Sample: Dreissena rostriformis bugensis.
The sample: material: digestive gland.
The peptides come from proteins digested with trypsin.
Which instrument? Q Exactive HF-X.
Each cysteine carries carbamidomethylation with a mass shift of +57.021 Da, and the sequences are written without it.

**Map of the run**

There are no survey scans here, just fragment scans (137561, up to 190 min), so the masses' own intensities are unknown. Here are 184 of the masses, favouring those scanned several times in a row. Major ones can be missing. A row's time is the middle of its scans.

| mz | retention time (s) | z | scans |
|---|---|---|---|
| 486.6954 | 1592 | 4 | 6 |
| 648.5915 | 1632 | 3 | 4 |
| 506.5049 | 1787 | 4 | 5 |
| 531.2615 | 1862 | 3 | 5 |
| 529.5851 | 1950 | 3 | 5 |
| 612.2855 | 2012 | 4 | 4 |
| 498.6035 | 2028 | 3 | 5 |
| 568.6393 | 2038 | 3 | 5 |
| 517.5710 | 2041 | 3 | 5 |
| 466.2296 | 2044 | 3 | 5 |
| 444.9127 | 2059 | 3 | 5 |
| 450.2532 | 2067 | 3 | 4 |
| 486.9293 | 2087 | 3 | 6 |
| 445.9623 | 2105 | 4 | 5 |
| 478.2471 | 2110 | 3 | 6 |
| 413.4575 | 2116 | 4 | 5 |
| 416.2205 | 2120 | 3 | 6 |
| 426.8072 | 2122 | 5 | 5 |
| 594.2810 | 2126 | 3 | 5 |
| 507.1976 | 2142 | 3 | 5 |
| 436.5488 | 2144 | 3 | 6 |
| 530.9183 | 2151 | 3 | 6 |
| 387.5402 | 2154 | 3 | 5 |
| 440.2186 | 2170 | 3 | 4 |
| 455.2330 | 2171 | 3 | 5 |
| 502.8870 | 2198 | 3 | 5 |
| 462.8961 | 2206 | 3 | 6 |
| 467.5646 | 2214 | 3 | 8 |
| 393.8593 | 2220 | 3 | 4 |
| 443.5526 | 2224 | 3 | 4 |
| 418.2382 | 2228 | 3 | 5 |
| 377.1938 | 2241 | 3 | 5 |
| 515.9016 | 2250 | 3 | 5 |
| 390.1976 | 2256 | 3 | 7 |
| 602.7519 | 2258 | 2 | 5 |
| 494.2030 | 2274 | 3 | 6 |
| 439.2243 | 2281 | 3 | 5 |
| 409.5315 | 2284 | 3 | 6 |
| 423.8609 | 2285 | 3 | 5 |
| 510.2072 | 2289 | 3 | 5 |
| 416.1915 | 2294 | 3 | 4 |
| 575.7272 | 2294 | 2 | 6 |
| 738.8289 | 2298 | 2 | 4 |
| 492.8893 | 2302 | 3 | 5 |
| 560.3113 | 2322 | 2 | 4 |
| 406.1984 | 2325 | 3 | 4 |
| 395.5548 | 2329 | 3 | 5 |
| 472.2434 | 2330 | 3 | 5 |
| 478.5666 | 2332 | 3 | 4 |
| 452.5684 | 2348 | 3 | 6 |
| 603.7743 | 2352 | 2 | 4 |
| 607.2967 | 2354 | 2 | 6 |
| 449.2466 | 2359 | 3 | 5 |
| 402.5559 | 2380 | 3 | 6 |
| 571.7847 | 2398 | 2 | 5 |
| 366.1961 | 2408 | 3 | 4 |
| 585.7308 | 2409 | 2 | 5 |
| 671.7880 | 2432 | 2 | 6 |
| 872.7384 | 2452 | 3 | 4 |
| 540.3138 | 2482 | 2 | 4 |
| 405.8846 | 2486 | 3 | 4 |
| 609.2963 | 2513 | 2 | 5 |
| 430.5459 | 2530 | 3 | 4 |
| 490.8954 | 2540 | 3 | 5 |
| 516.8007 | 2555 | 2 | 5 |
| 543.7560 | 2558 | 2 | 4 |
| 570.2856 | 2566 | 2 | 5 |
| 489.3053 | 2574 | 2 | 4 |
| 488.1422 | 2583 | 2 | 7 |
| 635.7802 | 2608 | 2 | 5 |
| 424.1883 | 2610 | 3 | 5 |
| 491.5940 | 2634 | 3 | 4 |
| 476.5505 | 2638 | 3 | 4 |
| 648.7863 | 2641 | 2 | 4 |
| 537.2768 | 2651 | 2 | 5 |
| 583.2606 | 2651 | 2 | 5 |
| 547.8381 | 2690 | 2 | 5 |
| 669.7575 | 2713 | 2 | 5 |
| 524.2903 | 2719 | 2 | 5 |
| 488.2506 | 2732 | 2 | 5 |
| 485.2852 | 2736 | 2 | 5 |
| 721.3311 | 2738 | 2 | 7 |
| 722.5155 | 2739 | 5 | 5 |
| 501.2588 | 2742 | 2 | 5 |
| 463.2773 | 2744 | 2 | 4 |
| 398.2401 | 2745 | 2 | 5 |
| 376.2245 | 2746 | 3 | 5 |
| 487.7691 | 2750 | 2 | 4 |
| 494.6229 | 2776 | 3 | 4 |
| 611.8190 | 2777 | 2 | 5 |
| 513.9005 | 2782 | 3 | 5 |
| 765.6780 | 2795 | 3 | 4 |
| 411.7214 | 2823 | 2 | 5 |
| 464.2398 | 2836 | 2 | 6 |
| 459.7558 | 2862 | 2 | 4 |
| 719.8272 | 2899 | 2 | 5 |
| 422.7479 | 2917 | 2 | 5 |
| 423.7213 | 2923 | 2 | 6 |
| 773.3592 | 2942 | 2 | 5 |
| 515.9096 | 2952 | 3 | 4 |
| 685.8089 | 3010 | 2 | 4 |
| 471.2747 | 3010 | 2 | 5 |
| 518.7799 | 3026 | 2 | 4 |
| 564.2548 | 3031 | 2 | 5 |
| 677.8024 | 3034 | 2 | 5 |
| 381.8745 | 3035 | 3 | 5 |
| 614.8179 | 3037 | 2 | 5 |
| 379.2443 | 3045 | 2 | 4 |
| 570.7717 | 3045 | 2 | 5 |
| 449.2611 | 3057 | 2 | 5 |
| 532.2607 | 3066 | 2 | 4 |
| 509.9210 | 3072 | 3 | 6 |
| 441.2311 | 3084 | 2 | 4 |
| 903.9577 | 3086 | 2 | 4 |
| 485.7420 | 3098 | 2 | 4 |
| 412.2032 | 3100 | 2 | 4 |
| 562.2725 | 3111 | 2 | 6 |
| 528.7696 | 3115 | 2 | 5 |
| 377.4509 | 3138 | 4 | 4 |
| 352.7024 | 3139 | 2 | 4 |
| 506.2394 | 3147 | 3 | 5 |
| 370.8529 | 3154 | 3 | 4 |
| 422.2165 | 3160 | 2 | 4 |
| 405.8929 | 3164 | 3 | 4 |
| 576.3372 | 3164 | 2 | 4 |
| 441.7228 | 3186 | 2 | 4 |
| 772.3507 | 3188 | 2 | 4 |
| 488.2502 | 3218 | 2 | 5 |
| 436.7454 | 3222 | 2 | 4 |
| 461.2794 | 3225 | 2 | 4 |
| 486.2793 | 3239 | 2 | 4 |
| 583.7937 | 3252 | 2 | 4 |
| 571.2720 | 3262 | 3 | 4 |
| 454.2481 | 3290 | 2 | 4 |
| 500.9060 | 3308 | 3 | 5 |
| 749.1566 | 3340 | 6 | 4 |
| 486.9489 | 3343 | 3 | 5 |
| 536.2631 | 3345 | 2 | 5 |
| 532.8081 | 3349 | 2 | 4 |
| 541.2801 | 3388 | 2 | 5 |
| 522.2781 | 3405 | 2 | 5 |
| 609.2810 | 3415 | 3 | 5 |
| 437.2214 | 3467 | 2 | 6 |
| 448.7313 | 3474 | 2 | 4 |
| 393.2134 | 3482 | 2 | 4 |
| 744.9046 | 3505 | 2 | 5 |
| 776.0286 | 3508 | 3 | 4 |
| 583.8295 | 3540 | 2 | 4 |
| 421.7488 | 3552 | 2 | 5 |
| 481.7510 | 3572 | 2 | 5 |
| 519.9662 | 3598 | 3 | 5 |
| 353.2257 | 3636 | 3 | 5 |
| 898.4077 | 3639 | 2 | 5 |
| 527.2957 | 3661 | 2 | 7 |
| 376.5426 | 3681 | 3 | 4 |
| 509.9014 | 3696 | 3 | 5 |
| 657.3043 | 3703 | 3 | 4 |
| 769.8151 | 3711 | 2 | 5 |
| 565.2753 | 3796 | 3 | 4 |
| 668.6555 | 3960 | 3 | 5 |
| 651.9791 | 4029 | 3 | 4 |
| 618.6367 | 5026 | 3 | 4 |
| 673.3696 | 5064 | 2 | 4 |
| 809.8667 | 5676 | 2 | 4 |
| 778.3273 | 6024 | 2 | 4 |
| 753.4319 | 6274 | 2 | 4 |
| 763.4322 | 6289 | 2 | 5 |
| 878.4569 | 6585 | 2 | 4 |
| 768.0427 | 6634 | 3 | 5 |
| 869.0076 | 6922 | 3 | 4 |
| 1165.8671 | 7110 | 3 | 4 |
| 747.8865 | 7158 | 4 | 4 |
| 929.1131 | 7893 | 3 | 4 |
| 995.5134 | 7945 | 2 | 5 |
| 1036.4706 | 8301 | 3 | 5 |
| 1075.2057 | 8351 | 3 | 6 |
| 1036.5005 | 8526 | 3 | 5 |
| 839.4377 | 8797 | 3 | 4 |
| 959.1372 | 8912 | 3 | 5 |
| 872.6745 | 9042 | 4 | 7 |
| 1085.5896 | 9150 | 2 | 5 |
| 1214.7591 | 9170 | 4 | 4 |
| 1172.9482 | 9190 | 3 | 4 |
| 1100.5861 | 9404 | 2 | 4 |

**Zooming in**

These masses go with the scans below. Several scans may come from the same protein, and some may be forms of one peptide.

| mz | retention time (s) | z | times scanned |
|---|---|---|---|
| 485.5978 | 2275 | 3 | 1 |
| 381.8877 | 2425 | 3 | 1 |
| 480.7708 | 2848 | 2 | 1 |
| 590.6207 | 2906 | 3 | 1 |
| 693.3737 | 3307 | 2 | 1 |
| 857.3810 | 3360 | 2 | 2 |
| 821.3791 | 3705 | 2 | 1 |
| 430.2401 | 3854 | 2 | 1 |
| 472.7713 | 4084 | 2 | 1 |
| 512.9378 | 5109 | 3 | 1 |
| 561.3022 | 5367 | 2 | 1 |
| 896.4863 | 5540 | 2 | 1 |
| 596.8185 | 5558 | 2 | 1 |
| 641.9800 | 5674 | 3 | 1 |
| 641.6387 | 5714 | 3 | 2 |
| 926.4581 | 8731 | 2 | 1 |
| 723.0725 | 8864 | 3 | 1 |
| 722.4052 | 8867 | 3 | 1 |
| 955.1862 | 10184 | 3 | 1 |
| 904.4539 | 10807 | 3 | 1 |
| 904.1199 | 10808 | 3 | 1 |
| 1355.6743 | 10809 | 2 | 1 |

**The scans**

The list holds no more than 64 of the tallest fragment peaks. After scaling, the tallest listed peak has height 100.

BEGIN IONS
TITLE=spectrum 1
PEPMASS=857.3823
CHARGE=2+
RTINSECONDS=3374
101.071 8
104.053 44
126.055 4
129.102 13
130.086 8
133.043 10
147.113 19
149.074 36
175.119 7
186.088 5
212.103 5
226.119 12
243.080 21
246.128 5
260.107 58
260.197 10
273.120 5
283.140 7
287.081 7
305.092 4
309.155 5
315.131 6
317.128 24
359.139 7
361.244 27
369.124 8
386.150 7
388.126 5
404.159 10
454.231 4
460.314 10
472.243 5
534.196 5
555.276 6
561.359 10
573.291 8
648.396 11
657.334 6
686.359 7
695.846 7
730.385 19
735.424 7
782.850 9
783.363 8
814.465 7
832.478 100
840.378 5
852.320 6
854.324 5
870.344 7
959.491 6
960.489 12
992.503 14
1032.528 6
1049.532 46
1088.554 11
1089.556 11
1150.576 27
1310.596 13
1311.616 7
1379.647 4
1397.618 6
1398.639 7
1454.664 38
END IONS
Peaks accounted for: 147.113 is y(1), 260.197 is y(2), 361.244 is y(3), 460.314 is y(4), 561.359 is y(5), 648.396 is y(6), 735.424 is y(7), 832.478 is y(8), 992.503 is y(9), 1049.532 is y(10), 1150.576 is y(11), 1310.596 is y(12), 1397.618 is y(13), 1454.664 is y(14), 260.107 is b(2), 317.128 is b(3), 404.159 is b(4), 129.102 is y(1)-H2O, 130.086 is y(1)-NH3, 814.465 is y(8)-H2O, 1379.647 is y(13)-H2O, 782.850 is y(15)-H2O²⁺, 783.363 is y(15)-NH3²⁺, 243.080 is b(2)-NH3, 386.150 is b(4)-H2O, 186.088 is internal-QG, 273.120 is internal-QGS, 287.081 is internal-GSC-H2O, 305.092 is internal-GSC, 472.243 is internal-PSSTV, 573.291 is internal-PSSTVT, 101.071 is immonium Q, 104.053 is immonium M, 133.043 is immonium C(cam)
Peptide call: MQGSCTGCPSSTVTLK
Probability: 0.99
Alternative assignments: none found

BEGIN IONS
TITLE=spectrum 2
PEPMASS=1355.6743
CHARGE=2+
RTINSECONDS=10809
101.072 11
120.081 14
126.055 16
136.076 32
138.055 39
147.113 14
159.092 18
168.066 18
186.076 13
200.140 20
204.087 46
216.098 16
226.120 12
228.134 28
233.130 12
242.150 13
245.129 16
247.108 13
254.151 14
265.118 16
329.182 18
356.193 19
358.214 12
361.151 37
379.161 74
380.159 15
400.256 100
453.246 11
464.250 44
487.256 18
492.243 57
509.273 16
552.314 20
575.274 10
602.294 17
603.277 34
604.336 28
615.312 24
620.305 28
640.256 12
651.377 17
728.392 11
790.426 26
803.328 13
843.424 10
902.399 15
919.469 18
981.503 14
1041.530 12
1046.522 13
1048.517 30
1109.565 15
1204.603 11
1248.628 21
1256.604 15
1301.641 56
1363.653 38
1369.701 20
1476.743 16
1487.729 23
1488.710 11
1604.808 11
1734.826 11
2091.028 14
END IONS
Peaks accounted for: 147.113 is y(1), 604.336 is y(5), 790.426 is y(7), 919.469 is y(8), 1048.517 is y(9), 1248.628 is y(11), 1363.653 is y(12), 1476.743 is y(13), 1604.808 is y(14), 2091.028 is y(18), 265.118 is b(2), 379.161 is b(3), 492.243 is b(4), 620.305 is b(5), 247.108 is b(2)-H2O, 361.151 is b(3)-H2O, 602.294 is b(5)-H2O, 603.277 is b(5)-NH3, 464.250 is a(4), 329.182 is internal-TNL, 356.193 is internal-NLQ, 358.214 is internal-PFL, 453.246 is internal-NLQP, 487.256 is internal-PFLE, 615.312 is internal-PFLEQ, 728.392 is internal-PFLEQI, 101.072 is immonium Q, 120.081 is immonium F, 136.076 is immonium Y
Peptide call: YTNLQPFLEQIDSIEESVNTLEK
Probability: 0.99
Alternative assignments: none found

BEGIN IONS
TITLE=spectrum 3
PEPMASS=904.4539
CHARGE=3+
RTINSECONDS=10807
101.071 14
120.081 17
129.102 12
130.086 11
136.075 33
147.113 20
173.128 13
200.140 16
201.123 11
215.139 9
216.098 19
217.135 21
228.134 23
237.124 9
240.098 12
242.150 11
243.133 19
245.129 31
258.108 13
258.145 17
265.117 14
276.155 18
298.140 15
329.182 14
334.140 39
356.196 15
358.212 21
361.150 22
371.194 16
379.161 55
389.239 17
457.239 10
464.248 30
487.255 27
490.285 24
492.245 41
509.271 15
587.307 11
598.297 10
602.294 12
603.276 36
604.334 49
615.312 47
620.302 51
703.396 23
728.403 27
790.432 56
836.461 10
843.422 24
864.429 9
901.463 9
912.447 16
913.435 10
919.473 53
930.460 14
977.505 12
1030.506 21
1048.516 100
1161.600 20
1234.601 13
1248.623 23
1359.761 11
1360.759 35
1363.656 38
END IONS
Peaks accounted for: 147.113 is y(1), 276.155 is y(2), 389.239 is y(3), 490.285 is y(4), 604.334 is y(5), 703.396 is y(6), 790.432 is y(7), 919.473 is y(8), 1048.516 is y(9), 1161.600 is y(10), 1248.623 is y(11), 1363.656 is y(12), 265.117 is b(2), 379.161 is b(3), 492.245 is b(4), 620.302 is b(5), 864.429 is b(7), 977.505 is b(8), 1234.601 is b(10), 129.102 is y(1)-H2O, 130.086 is y(1)-NH3, 258.145 is y(2)-H2O, 587.307 is y(5)-NH3, 901.463 is y(8)-H2O, 1030.506 is y(9)-H2O, 361.150 is b(3)-H2O, 602.294 is b(5)-H2O, 603.276 is b(5)-NH3, 237.124 is a(2), 464.248 is a(4), 173.128 is internal-SI-CO, 200.140 is internal-NL-CO, 201.123 is internal-SI, 215.139 is internal-TL, 216.098 is internal-TN, 217.135 is internal-PF-CO, 228.134 is internal-NL, 240.098 is internal-EQ-H2O, 242.150 is internal-LQ, 243.133 is internal-LE, 245.129 is internal-PF, 258.108 is internal-EQ, 329.182 is internal-TNL, 358.212 is internal-PFL, 371.194 is internal-LEQ, 457.239 is internal-TNLQ, 487.255 is internal-PFLE, 615.312 is internal-PFLEQ, 101.071 is immonium Q, 120.081 is immonium F, 136.075 is immonium Y
Peptide call: YTNLQPFLEQIDSIEESVNTLEK via the M+1 peak
Probability: 0.99
Alternative assignments: none found

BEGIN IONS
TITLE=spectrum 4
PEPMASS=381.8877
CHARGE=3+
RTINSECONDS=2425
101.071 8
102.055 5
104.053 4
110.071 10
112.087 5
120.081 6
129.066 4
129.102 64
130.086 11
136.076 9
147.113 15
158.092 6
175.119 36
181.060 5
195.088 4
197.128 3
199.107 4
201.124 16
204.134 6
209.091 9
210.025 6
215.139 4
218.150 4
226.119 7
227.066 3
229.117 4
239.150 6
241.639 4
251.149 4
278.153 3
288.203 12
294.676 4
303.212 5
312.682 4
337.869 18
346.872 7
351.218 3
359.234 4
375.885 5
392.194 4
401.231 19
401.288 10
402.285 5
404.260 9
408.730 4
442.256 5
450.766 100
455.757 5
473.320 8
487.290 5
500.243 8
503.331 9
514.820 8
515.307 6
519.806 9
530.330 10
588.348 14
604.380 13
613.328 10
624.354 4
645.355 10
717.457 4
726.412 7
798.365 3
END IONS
Peaks accounted for: 175.119 is y(1), 303.212 is y(2), 588.348 is y(5), 294.676 is y(5)²⁺, 351.218 is y(6)²⁺, 450.766 is y(8)²⁺, 158.092 is y(1)-NH3, 442.256 is y(8)-NH3²⁺, 226.119 is b(3)-H2O, 129.102 is a(2), 375.885 is p-H2O³⁺, 101.071 is immonium Q, 112.087 is immonium R-NH3
Peptide call: GVSQAILDGKR
Probability: 0.50
Alternative assignments: none found

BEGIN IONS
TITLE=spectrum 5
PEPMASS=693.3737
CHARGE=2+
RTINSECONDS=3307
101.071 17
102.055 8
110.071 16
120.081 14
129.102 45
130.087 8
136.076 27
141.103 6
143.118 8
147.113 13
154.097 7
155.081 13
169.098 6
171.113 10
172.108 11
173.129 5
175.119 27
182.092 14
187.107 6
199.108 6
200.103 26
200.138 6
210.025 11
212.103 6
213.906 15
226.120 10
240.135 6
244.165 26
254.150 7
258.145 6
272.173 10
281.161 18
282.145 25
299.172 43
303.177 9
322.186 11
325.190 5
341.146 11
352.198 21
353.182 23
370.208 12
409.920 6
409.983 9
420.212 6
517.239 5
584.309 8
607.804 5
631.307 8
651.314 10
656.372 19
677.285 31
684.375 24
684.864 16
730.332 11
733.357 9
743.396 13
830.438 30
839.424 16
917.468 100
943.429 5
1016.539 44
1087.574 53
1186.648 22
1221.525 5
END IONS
Peaks accounted for: 175.119 is y(1), 272.173 is y(2), 656.372 is y(6), 830.438 is y(8), 917.468 is y(9), 1016.539 is y(10), 1087.574 is y(11), 1186.648 is y(12), 200.103 is b(2), 299.172 is b(3), 370.208 is b(4), 182.092 is b(2)-H2O, 281.161 is b(3)-H2O, 282.145 is b(3)-NH3, 352.198 is b(4)-H2O, 353.182 is b(4)-NH3, 101.071 is a(1), 172.108 is a(2), 684.375 is p-H2O²⁺, 684.864 is p-NH3²⁺, 143.118 is internal-AV-CO, 169.098 is internal-VS-H2O, 171.113 is internal-AV, 187.107 is internal-VS, 240.135 is internal-AVS-H2O, 258.145 is internal-AVS
Peptide call: QAVAVSSSPVTSPR
Probability: 0.99
Alternative assignments: none found

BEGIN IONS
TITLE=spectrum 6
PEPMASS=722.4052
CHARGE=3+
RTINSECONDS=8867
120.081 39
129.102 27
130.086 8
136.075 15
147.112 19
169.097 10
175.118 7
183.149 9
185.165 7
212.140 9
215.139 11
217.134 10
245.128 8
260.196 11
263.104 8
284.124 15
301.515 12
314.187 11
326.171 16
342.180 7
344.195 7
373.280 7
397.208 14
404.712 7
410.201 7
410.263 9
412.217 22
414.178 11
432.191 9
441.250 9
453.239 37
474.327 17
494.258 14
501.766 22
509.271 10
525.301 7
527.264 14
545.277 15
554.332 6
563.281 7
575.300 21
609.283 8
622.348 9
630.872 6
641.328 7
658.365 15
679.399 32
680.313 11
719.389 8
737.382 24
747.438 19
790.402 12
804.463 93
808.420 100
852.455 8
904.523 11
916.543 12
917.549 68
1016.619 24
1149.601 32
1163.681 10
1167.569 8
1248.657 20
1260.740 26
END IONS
Peaks accounted for: 147.112 is y(1), 260.196 is y(2), 373.280 is y(3), 474.327 is y(4), 747.438 is y(6), 804.463 is y(7), 917.549 is y(8), 1016.619 is y(9), 1163.681 is y(10), 1260.740 is y(11), 630.872 is y(11)²⁺, 679.399 is y(12)²⁺, 412.217 is b(4), 509.271 is b(5), 622.348 is b(6), 737.382 is b(7), 808.420 is b(8), 404.712 is b(8)²⁺, 453.239 is b(9)²⁺, 501.766 is b(10)²⁺, 1149.601 is b(11), 575.300 is b(11)²⁺, 1248.657 is b(12), 129.102 is y(1)-H2O, 130.086 is y(1)-NH3, 790.402 is b(8)-H2O, 169.097 is internal-PA, 215.139 is internal-IT, 217.134 is internal-PF-CO, 245.128 is internal-PF, 284.124 is internal-PAD, 326.171 is internal-DPL, 342.180 is internal-PPF, 344.195 is internal-PFV, 397.208 is internal-ADPL, 432.191 is internal-GCIT, 441.250 is internal-PPFV, 494.258 is internal-PADPL, 554.332 is internal-PPFVI, 609.283 is internal-PADPLD, 120.081 is immonium F
Peptide call: KPADPLDAPPFVIGCITLLK
Probability: 0.99
Alternative assignments: none found

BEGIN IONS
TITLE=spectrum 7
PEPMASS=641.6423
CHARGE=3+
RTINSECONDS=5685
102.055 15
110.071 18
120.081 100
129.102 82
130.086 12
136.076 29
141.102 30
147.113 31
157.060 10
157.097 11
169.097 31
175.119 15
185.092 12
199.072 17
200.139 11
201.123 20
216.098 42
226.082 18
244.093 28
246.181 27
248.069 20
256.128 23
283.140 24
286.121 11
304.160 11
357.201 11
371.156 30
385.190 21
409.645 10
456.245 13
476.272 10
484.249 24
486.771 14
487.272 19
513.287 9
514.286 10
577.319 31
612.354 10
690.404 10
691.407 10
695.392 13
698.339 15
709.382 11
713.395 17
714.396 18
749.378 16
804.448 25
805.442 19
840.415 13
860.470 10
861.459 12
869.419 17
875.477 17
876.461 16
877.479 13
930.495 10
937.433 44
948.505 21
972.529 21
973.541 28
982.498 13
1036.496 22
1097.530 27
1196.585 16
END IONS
Peaks accounted for: 147.113 is y(1), 709.382 is y(6), 869.419 is y(7), 982.498 is y(8), 1097.530 is y(9), 1196.585 is y(10), 840.415 is y(15)²⁺, 244.093 is b(2), 129.102 is y(1)-H2O, 130.086 is y(1)-NH3, 226.082 is b(2)-H2O, 1036.496 is b(10)-H2O, 216.098 is a(2), 256.128 is internal-PAS, 371.156 is internal-PASD, 102.055 is immonium E, 120.081 is immonium F
Peptide call: NEPASDIVDLCSEAFKK
Probability: 0.90
Alternative assignments: none found

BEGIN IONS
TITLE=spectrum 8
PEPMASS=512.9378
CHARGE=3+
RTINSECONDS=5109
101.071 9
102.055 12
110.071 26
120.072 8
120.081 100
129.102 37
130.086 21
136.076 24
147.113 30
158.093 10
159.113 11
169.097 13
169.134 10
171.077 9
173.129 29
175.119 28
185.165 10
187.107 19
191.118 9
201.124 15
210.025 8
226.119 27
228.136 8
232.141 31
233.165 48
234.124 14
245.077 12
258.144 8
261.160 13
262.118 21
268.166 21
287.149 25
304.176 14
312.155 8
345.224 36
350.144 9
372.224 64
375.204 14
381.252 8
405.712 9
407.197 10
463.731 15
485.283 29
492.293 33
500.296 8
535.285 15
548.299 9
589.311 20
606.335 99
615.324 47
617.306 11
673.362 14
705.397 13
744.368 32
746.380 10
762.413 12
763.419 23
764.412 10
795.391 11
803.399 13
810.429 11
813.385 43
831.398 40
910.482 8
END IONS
Peaks accounted for: 175.119 is y(1), 232.141 is y(2), 345.224 is y(3), 492.293 is y(4), 606.335 is y(5), 705.397 is y(6), 304.176 is b(2), 500.296 is b(4), 615.324 is b(5), 744.368 is b(6), 831.398 is b(7), 158.093 is y(1)-NH3, 589.311 is y(5)-NH3, 287.149 is b(2)-NH3, 813.385 is b(7)-H2O, 407.197 is b(7)-H2O²⁺, 803.399 is a(7), 159.113 is internal-SV-CO, 169.097 is internal-SV-H2O, 187.107 is internal-SV, 233.165 is internal-FI-CO, 234.124 is internal-NF-CO, 245.077 is internal-DE, 261.160 is internal-FI, 262.118 is internal-NF, 312.155 is internal-PVD, 375.204 is internal-NFI, 102.055 is immonium E, 120.081 is immonium F
Peptide call: FRPVDESVNFIGR via the M+1 peak
Probability: 0.99
Alternative assignments: none found

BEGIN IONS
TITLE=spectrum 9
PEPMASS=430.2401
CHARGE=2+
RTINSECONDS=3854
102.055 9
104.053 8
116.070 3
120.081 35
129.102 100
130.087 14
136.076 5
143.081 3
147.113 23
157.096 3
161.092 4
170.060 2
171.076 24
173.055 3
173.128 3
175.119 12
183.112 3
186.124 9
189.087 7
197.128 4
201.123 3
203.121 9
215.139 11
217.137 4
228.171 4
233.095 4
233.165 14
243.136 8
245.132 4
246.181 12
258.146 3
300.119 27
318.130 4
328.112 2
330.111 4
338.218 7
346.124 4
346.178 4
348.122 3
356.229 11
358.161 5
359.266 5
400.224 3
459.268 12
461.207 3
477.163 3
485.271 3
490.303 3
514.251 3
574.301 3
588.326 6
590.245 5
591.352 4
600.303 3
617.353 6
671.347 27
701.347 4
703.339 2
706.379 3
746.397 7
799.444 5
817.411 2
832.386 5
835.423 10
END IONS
Peaks accounted for: 147.113 is y(1), 617.353 is y(5), 746.397 is y(6), 243.136 is b(2), 358.161 is b(3), 129.102 is y(1)-H2O, 130.087 is y(1)-NH3, 258.146 is y(2)-H2O, 215.139 is a(2), 102.055 is immonium E
Peptide call: LEDILEK
Probability: 0.30
Alternative assignments: LEDLLEK [0.30]
Likely interfering peptide: VGGKLEDTMLVK, 3+, precursor 430.58. Ions: 157.096 is b(2), 246.181 is y(2), 359.266 is y(3), 591.352 is y(5), 706.379 is y(6), 835.423 is y(7)

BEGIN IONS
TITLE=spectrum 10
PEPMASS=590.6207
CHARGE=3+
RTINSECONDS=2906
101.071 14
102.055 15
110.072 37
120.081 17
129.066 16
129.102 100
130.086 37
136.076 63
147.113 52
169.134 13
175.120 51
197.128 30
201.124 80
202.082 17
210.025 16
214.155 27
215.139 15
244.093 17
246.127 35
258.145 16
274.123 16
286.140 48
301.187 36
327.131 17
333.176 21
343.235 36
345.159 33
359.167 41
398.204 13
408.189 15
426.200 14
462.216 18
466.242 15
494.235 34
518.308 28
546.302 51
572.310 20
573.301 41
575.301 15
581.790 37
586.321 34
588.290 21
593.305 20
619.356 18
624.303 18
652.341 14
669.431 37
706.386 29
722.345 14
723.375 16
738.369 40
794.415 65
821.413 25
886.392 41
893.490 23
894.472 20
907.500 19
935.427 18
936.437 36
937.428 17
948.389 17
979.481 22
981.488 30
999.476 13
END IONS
Peaks accounted for: 147.113 is y(1), 518.308 is y(5), 619.356 is y(6), 706.386 is y(7), 821.413 is y(8), 936.437 is y(9), 129.102 is y(1)-H2O, 130.086 is y(1)-NH3, 426.200 is b(4)-NH3, 652.341 is b(6)-H2O, 101.071 is a(1), 214.155 is a(2), 136.076 is immonium Y
Peptide call: QINSLNYDDSTSAGRK via the M+1 peak
Probability: 0.90
Alternative assignments: none found

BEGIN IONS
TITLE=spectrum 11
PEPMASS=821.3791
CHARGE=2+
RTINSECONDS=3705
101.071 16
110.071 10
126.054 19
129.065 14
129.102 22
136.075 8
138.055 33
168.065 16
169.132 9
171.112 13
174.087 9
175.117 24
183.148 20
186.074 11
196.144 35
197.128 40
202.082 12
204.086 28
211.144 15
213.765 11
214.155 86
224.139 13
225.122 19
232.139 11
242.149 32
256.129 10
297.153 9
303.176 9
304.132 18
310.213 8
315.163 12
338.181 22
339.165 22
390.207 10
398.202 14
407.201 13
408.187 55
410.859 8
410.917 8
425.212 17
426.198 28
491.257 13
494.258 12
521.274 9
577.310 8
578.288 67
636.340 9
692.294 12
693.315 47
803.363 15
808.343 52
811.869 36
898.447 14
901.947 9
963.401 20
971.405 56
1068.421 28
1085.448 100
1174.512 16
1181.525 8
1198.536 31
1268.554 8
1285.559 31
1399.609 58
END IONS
Peaks accounted for: 175.117 is y(1), 232.139 is y(2), 303.176 is y(3), 390.207 is y(4), 491.257 is y(5), 578.288 is y(6), 693.315 is y(7), 808.343 is y(8), 971.405 is y(9), 1085.448 is y(10), 1198.536 is y(11), 1285.559 is y(12), 1399.609 is y(13), 242.149 is b(2), 1068.421 is y(10)-NH3, 224.139 is b(2)-H2O, 225.122 is b(2)-NH3, 338.181 is b(3)-H2O, 339.165 is b(3)-NH3, 425.212 is b(4)-H2O, 426.198 is b(4)-NH3, 101.071 is a(1), 214.155 is a(2), 811.869 is p-H2O²⁺, 129.065 is internal-AG, 174.087 is internal-NS-CO, 202.082 is internal-NS, 297.153 is internal-INS-H2O, 315.163 is internal-INS, 136.075 is immonium Y
Peptide call: QINSLNYDDSTSAGR via the M+1 peak
Probability: 0.99
Alternative assignments: none found

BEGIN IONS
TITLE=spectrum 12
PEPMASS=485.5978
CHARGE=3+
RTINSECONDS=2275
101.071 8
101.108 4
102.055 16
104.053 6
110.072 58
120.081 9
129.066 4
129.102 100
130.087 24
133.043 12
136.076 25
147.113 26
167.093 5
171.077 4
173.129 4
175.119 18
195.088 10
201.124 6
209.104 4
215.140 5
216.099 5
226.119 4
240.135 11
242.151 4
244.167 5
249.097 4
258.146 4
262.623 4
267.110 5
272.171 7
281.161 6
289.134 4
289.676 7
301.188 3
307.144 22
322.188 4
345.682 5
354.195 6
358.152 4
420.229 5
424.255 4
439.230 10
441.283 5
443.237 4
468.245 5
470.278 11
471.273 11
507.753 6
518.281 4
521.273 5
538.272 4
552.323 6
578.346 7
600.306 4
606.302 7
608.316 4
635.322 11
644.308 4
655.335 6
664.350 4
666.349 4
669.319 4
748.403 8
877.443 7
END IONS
Peaks accounted for: 147.113 is y(1), 307.144 is y(2), 420.229 is y(3), 521.273 is y(4), 635.322 is y(5), 748.403 is y(6), 877.443 is y(7), 439.230 is y(7)²⁺, 507.753 is y(8)²⁺, 441.283 is b(4), 578.346 is b(5), 289.676 is b(5)²⁺, 354.195 is b(6)²⁺, 518.281 is b(9)²⁺, 129.102 is y(1)-H2O, 130.087 is y(1)-NH3, 289.134 is y(2)-H2O, 655.335 is y(11)-NH3²⁺, 240.135 is b(2)-NH3, 120.081 is b(2)-H2O²⁺, 424.255 is b(4)-NH3, 281.161 is b(5)-NH3²⁺, 345.682 is b(6)-NH3²⁺, 101.108 is a(1), 209.104 is internal-AH, 215.140 is internal-TL, 216.099 is internal-NT, 242.151 is internal-QI, 249.097 is internal-HE-H2O, 267.110 is internal-HE, 322.188 is internal-IAH, 101.071 is immonium Q, 102.055 is immonium E, 110.072 is immonium H, 133.043 is immonium C(cam)
Peptide call: KQIAHELNTLCK
Probability: 0.99
Alternative assignments: none found

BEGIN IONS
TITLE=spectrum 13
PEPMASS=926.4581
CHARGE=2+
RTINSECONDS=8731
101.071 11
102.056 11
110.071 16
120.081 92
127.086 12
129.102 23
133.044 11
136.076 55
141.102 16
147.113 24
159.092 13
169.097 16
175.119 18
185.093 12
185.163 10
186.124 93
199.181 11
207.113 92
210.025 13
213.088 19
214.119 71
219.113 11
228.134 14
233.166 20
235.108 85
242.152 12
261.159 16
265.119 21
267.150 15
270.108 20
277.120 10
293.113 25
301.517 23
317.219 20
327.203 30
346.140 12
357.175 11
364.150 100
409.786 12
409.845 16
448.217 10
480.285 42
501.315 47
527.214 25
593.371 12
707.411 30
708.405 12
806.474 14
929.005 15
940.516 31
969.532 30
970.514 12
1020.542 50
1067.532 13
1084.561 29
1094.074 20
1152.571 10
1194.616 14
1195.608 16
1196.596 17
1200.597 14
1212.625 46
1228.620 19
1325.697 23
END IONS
Peaks accounted for: 147.113 is y(1), 317.219 is y(3), 480.285 is y(4), 593.371 is y(5), 707.411 is y(6), 806.474 is y(7), 969.532 is y(8), 1084.561 is y(9), 1212.625 is y(10), 1325.697 is y(11), 235.108 is b(2), 364.150 is b(3), 527.214 is b(4), 129.102 is y(1)-H2O, 1067.532 is y(9)-NH3, 1194.616 is y(10)-H2O, 1195.608 is y(10)-NH3, 346.140 is b(3)-H2O, 207.113 is a(2), 186.124 is internal-VN-CO, 214.119 is internal-VN, 228.134 is internal-NI, 242.152 is internal-IQ, 265.119 is internal-EY-CO, 277.120 is internal-FE, 293.113 is internal-EY, 327.203 is internal-VNI, 357.175 is internal-IQD, 448.217 is internal-NIYG, 101.071 is immonium Q, 102.056 is immonium E, 120.081 is immonium F, 136.076 is immonium Y
Peptide call: SFEYIQDYVNIYGLK
Probability: 0.99
Alternative assignments: none found

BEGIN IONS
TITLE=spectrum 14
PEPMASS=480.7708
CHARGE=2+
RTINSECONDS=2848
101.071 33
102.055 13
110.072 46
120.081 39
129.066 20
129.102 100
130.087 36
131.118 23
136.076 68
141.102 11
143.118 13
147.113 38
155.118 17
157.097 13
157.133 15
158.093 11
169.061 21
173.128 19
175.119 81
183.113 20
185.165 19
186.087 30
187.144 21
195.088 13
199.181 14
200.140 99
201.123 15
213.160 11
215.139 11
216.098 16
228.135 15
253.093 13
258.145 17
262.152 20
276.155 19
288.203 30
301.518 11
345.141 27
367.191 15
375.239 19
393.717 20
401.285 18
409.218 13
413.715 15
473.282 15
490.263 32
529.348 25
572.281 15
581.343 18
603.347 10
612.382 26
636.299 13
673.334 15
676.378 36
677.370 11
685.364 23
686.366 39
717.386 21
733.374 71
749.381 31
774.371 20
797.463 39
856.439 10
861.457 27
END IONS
Peaks accounted for: 175.119 is y(1), 288.203 is y(2), 401.285 is y(3), 529.348 is y(4), 676.378 is y(5), 861.457 is y(7), 157.097 is b(2), 673.334 is b(6), 158.093 is y(1)-NH3, 612.382 is y(5)-CH4SO, 797.463 is y(7)-CH4SO, 129.102 is a(2), 101.071 is immonium Q
Peptide call: VGQM[Oxidation]QLLR
Probability: 0.99
Alternative assignments: none found

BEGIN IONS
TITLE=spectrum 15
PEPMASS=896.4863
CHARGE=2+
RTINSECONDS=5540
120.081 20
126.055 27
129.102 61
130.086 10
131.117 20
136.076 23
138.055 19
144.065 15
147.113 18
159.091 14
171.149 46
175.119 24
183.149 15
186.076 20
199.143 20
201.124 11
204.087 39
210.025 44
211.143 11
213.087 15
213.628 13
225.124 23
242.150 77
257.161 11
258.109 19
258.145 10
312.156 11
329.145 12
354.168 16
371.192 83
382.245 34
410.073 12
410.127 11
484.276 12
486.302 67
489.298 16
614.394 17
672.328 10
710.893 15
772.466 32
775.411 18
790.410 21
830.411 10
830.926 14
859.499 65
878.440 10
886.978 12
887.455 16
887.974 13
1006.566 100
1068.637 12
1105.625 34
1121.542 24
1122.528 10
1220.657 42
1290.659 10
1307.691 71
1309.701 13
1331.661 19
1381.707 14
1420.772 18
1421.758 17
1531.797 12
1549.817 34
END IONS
Peaks accounted for: 175.119 is y(1), 486.302 is y(4), 614.394 is y(5), 772.466 is y(7), 859.499 is y(8), 1006.566 is y(9), 1105.625 is y(10), 1220.657 is y(11), 1307.691 is y(12), 1420.772 is y(13), 710.893 is y(13)²⁺, 1549.817 is y(14), 775.411 is y(14)²⁺, 242.150 is b(2), 371.192 is b(3), 484.276 is b(4), 1290.659 is y(12)-NH3, 1531.797 is y(14)-H2O, 830.926 is y(15)-NH3²⁺, 225.124 is b(2)-NH3, 354.168 is b(3)-NH3, 886.978 is p-H2O²⁺, 183.149 is internal-PL-CO, 201.124 is internal-LS, 211.143 is internal-PL, 258.109 is internal-QE, 120.081 is immonium F
Peptide call: IQELSDVFSGTKPLTR via the M+1 peak
Probability: 0.99
Alternative assignments: none found

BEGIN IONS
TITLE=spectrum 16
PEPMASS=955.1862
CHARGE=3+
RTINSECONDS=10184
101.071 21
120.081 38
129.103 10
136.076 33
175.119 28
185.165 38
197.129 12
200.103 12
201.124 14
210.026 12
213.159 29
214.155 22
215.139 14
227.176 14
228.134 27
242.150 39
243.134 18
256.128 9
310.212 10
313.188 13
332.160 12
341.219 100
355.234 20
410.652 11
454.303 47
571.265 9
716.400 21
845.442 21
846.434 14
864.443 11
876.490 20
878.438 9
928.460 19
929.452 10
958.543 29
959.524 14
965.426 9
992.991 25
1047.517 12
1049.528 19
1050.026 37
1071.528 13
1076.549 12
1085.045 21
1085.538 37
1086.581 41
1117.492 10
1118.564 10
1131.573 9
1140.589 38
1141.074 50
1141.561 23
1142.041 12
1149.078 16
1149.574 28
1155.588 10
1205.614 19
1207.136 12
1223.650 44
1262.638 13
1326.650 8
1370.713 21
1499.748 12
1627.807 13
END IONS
Peaks accounted for: 175.119 is y(1), 716.400 is y(6), 845.442 is y(7), 958.543 is y(8), 1086.581 is y(9), 1223.650 is y(10), 1370.713 is y(11), 1499.748 is y(12), 1627.807 is y(13), 928.460 is y(15)²⁺, 992.991 is y(16)²⁺, 1049.528 is y(17)²⁺, 1085.045 is y(18)²⁺, 1149.078 is y(19)²⁺, 1205.614 is y(20)²⁺, 213.159 is b(2), 341.219 is b(3), 454.303 is b(4), 1076.549 is y(18)-NH3²⁺, 185.165 is a(2), 200.103 is internal-QA, 214.155 is internal-QL-CO, 215.139 is internal-LE-CO, 227.176 is internal-LI, 228.134 is internal-VQ, 242.150 is internal-QL, 243.134 is internal-LE, 313.188 is internal-IQA, 355.234 is internal-QLI, 101.071 is immonium Q, 120.081 is immonium F, 1050.026 is y(17)²⁺ M+1, 1085.538 is y(18)²⁺ M+1, 1149.574 is y(19)²⁺ M+1
Peptide call: IVQLIQALEEVQEFHQLESNLQVR
Probability: 0.99
Alternative assignments: none found

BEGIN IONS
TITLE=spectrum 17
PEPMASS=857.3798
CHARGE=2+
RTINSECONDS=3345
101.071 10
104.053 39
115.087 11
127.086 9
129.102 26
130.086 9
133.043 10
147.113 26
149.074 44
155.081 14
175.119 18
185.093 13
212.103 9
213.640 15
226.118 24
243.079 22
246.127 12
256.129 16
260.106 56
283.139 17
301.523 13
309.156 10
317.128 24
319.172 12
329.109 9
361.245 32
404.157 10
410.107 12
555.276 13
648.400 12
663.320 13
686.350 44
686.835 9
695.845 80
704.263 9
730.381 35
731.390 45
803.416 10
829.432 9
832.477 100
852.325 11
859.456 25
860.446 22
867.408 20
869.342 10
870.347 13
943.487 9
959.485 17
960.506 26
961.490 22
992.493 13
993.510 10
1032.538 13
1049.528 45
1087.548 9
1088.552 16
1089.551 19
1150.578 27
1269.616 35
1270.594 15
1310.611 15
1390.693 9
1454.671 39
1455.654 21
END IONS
Same precursor as scan 1 and at about the same time. The peaks in common include that scan's y(1), y(3), y(6), y(8), y(10), y(11), y(12) and y(14).
Peaks accounted for: 147.113 is y(1), 361.245 is y(3), 648.400 is y(6), 832.477 is y(8), 1049.528 is y(10), 1150.578 is y(11), 1310.611 is y(12), 1454.671 is y(14), 260.106 is b(2), 317.128 is b(3), 404.157 is b(4), 129.102 is y(1)-H2O, 130.086 is y(1)-NH3, 243.079 is b(2)-NH3, 101.071 is immonium Q, 104.053 is immonium M, 133.043 is immonium C(cam)
Peptide call: MQGSCTGCPSSTVTLK
Probability: 0.99
Alternative assignments: none found

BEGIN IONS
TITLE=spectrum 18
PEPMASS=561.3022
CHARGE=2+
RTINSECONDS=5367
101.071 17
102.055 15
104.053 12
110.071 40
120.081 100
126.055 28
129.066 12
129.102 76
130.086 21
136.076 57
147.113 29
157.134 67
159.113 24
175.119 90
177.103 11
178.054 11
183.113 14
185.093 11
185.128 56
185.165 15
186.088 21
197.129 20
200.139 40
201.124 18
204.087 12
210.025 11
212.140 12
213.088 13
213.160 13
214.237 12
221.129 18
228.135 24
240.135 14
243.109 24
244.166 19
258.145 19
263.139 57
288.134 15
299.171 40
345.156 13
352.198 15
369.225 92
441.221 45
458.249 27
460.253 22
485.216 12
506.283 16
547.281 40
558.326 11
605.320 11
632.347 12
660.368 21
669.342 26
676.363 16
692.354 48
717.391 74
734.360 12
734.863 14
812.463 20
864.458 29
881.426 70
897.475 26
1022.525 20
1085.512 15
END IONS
Peaks accounted for: 175.119 is y(1), 460.253 is y(4), 547.281 is y(5), 660.368 is y(6), 717.391 is y(7), 864.458 is y(8), 1022.525 is y(10), 258.145 is b(3), 240.135 is b(3)-H2O, 129.102 is a(2), 120.081 is immonium F
Peptide call: VGTFGLSGLDR
Probability: 0.99
Alternative assignments: none found

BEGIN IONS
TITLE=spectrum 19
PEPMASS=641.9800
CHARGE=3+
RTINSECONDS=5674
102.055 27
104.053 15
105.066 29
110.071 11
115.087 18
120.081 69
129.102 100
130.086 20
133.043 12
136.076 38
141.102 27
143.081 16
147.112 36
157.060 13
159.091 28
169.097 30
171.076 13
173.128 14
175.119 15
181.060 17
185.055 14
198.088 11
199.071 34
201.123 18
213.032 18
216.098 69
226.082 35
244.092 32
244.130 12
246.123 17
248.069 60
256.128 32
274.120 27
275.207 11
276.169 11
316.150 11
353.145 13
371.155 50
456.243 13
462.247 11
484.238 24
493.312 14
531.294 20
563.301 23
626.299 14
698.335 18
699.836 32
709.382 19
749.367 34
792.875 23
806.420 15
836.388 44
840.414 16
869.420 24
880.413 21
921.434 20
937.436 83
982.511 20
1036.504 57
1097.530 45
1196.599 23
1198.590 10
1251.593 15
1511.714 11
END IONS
Peaks accounted for: 147.112 is y(1), 275.207 is y(2), 493.312 is y(4), 709.382 is y(6), 869.420 is y(7), 982.511 is y(8), 1097.530 is y(9), 1196.599 is y(10), 1511.714 is y(13), 840.414 is y(15)²⁺, 244.092 is b(2), 129.102 is y(1)-H2O, 130.086 is y(1)-NH3, 226.082 is b(2)-H2O, 1036.504 is b(10)-H2O, 216.098 is a(2), 256.128 is internal-PAS, 316.150 is internal-SDI, 371.155 is internal-PASD, 484.238 is internal-PASDI, 102.055 is immonium E, 120.081 is immonium F, 133.043 is immonium C(cam)
Peptide call: NEPASDIVDLCSEAFKK via the M+1 peak
Probability: 0.99
Alternative assignments: none found

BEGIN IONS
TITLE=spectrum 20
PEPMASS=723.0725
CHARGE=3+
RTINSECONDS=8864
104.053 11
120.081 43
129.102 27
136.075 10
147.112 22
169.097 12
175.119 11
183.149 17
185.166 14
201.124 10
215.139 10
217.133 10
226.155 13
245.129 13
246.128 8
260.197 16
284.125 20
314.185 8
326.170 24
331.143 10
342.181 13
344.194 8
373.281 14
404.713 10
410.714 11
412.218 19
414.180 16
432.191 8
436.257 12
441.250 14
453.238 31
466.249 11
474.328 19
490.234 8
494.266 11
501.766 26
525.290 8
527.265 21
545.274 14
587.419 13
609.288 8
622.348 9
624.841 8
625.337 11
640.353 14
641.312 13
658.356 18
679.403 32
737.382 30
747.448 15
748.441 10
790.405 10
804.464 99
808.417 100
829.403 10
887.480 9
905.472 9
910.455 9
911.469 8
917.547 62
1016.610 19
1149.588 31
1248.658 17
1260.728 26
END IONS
Peaks accounted for: 147.112 is y(1), 260.197 is y(2), 373.281 is y(3), 474.328 is y(4), 587.419 is y(5), 747.448 is y(6), 804.464 is y(7), 917.547 is y(8), 1016.610 is y(9), 1260.728 is y(11), 679.403 is y(12)²⁺, 226.155 is b(2), 412.218 is b(4), 622.348 is b(6), 737.382 is b(7), 808.417 is b(8), 404.713 is b(8)²⁺, 905.472 is b(9), 453.238 is b(9)²⁺, 501.766 is b(10)²⁺, 1149.588 is b(11), 1248.658 is b(12), 624.841 is b(12)²⁺, 129.102 is y(1)-H2O, 790.405 is b(8)-H2O, 169.097 is internal-PA, 215.139 is internal-IT, 217.133 is internal-PF-CO, 245.129 is internal-PF, 284.125 is internal-PAD, 326.170 is internal-DPL, 331.143 is internal-IGC, 342.181 is internal-PPF, 344.194 is internal-PFV, 432.191 is internal-GCIT, 441.250 is internal-PPFV, 609.288 is internal-PADPLD, 120.081 is immonium F, 625.337 is b(12)²⁺ M+1
Peptide call: KPADPLDAPPFVIGCITLLK via the M+2 peak
Probability: 0.99
Alternative assignments: none found

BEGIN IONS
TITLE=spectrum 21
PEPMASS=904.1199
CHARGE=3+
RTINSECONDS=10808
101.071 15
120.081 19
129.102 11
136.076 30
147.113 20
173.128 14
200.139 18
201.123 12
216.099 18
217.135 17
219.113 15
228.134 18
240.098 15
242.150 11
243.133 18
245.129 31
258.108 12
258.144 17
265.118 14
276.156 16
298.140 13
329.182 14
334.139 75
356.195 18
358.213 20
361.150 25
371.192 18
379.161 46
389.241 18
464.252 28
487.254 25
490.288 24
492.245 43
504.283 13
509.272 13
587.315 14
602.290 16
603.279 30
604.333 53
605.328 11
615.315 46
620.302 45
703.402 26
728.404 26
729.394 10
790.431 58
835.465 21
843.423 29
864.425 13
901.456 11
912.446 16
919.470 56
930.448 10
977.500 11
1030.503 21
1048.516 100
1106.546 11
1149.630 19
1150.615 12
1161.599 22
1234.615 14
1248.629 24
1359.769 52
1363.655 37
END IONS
Same neutral mass as scan 2, in a different charge state and at about the same time. Shared peaks include that scan's b(5), y(1), y(5), y(7), y(8), y(9), y(11) and y(12).
Peaks accounted for: 147.113 is y(1), 276.156 is y(2), 389.241 is y(3), 490.288 is y(4), 604.333 is y(5), 703.402 is y(6), 790.431 is y(7), 919.470 is y(8), 1048.516 is y(9), 1161.599 is y(10), 1248.629 is y(11), 1363.655 is y(12), 265.118 is b(2), 379.161 is b(3), 492.245 is b(4), 620.302 is b(5), 864.425 is b(7), 977.500 is b(8), 1106.546 is b(9), 1234.615 is b(10), 129.102 is y(1)-H2O, 258.144 is y(2)-H2O, 901.456 is y(8)-H2O, 1030.503 is y(9)-H2O, 361.150 is b(3)-H2O, 602.290 is b(5)-H2O, 603.279 is b(5)-NH3, 464.252 is a(4), 173.128 is internal-SI-CO, 200.139 is internal-NL-CO, 201.123 is internal-SI, 216.099 is internal-TN, 217.135 is internal-PF-CO, 228.134 is internal-NL, 240.098 is internal-EQ-H2O, 242.150 is internal-LQ, 243.133 is internal-LE, 245.129 is internal-PF, 258.108 is internal-EQ, 329.182 is internal-TNL, 356.195 is internal-NLQ, 358.213 is internal-PFL, 371.192 is internal-LEQ, 487.254 is internal-PFLE, 615.315 is internal-PFLEQ, 101.071 is immonium Q, 120.081 is immonium F, 136.076 is immonium Y
Peptide call: YTNLQPFLEQIDSIEESVNTLEK
Probability: 0.99
Alternative assignments: none found

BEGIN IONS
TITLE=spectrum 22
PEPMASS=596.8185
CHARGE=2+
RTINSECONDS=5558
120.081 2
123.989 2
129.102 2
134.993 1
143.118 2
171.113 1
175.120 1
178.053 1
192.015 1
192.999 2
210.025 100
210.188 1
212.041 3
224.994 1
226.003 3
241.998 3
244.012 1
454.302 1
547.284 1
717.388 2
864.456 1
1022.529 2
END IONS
Relative to scan 18, the neutral mass is about 71.03 Da heavier. Recurring here: scan 18's y(1), y(5), y(7), y(8) and y(10).
Peaks accounted for: 175.120 is y(1), 547.284 is y(5), 717.388 is y(7), 864.456 is y(8), 1022.529 is y(10), 171.113 is b(2), 143.118 is a(2), 120.081 is immonium F
Peptide call: AVGTFGLSGLDR
Probability: 0.90
Alternative assignments: none found

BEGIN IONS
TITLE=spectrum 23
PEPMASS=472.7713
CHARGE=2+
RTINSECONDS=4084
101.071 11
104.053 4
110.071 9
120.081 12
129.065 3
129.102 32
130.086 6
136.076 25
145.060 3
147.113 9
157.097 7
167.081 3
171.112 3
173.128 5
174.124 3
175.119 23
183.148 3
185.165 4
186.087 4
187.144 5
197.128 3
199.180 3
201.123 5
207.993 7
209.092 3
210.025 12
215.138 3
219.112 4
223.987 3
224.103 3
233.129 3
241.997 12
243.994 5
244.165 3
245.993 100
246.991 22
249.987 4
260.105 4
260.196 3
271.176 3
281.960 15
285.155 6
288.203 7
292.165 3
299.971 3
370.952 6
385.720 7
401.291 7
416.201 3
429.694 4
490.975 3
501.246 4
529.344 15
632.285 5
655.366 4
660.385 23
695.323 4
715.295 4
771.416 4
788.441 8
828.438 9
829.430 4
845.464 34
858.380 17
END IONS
Compared with scan 14, the neutral mass is about 16.00 Da lighter. The peaks in common include scan 14's b(2), y(1), y(2), y(3) and y(4). Shifted by that mass: scan 14's y(5) to 660.385, y(7) to 845.464.
Peaks accounted for: 175.119 is y(1), 288.203 is y(2), 401.291 is y(3), 529.344 is y(4), 660.385 is y(5), 788.441 is y(6), 845.464 is y(7), 157.097 is b(2), 285.155 is b(3), 416.201 is b(4), 271.176 is y(2)-NH3, 771.416 is y(6)-NH3, 828.438 is y(7)-NH3, 129.102 is a(2), 501.246 is internal-QMQL, 101.071 is immonium Q, 104.053 is immonium M
Peptide call: VGQMQLLR
Probability: 0.99
Alternative assignments: none found

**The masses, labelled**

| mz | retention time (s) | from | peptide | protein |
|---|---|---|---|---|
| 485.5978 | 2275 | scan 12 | KQIAHELNTLCK | WASH complex subunit strumpellin (A0A9D4L0X5) |
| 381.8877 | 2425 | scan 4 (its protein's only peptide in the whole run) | GVSQAILDGKR (uncertain) | B box-type domain-containing protein (A0A9D4LK31), if the peptide is right (rests on one peptide) |
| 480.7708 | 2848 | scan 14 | VGQM[Oxidation]QLLR | WASH complex subunit strumpellin (A0A9D4L0X5) |
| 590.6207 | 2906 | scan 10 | QINSLNYDDSTSAGRK via the M+1 peak | WASH complex subunit strumpellin (A0A9D4L0X5) |
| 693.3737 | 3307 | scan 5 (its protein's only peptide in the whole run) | QAVAVSSSPVTSPR | E3 ubiquitin-protein ligase UBR4 (A0A9D4J1W8) (rests on one peptide) |
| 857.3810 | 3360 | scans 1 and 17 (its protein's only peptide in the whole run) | MQGSCTGCPSSTVTLK | NIF system FeS cluster assembly NifU C-terminal domain-containing protein (A0A9D4LRX5) (rests on one peptide) |
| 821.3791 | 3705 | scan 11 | QINSLNYDDSTSAGR via the M+1 peak | WASH complex subunit strumpellin (A0A9D4L0X5) |
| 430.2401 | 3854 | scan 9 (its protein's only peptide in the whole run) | LEDILEK (only a guess) | Dystrophin (A0A9D4D5S7), if the peptide is right (rests on one peptide) |
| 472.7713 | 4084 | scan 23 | VGQMQLLR | WASH complex subunit strumpellin (A0A9D4L0X5) |
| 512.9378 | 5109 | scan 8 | FRPVDESVNFIGR via the M+1 peak | WASH complex subunit strumpellin (A0A9D4L0X5) |
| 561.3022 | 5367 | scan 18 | VGTFGLSGLDR | WASH complex subunit strumpellin (A0A9D4L0X5) |
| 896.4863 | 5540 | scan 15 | IQELSDVFSGTKPLTR via the M+1 peak | WASH complex subunit strumpellin (A0A9D4L0X5) |
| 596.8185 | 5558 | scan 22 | AVGTFGLSGLDR | WASH complex subunit strumpellin (A0A9D4L0X5) |
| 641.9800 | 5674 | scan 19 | NEPASDIVDLCSEAFKK via the M+1 peak | Biogenesis of lysosome-related organelles complex 1 subunit 2 (A0A9D4LVY4) |
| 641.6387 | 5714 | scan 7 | NEPASDIVDLCSEAFKK | Biogenesis of lysosome-related organelles complex 1 subunit 2 (A0A9D4LVY4) |
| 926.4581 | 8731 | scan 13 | SFEYIQDYVNIYGLK | WASH complex subunit strumpellin (A0A9D4L0X5) |
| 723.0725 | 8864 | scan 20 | KPADPLDAPPFVIGCITLLK via the M+2 peak | WASH complex subunit strumpellin (A0A9D4L0X5) |
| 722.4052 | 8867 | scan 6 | KPADPLDAPPFVIGCITLLK | WASH complex subunit strumpellin (A0A9D4L0X5) |
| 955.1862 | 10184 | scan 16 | IVQLIQALEEVQEFHQLESNLQVR | WASH complex subunit strumpellin (A0A9D4L0X5) |
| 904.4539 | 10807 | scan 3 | YTNLQPFLEQIDSIEESVNTLEK via the M+1 peak | Biogenesis of lysosome-related organelles complex 1 subunit 2 (A0A9D4LVY4) |
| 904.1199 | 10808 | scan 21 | YTNLQPFLEQIDSIEESVNTLEK | Biogenesis of lysosome-related organelles complex 1 subunit 2 (A0A9D4LVY4) |
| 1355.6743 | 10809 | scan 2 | YTNLQPFLEQIDSIEESVNTLEK | Biogenesis of lysosome-related organelles complex 1 subunit 2 (A0A9D4LVY4) |

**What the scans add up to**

- Scans 2, 3, 7, 19 and 21: 2 peptides of Biogenesis of lysosome-related organelles complex 1 subunit 2 (DPMN_026832, A0A9D4LVY4, Dreissena polymorpha). These scans cover residues 26-42 and 93-115 of its 137 residues.
- Scans 6, 8, 10, 11, 12, 13, 14, 15, 16, 18, 20, 22 and 23: 11 peptides of WASH complex subunit strumpellin (DPMN_091660, A0A9D4L0X5, Dreissena polymorpha). These scans cover residues 33-48, 65-104, 337-351, 394-406, 450-461, 536-555 and 652-671 of its 748 residues.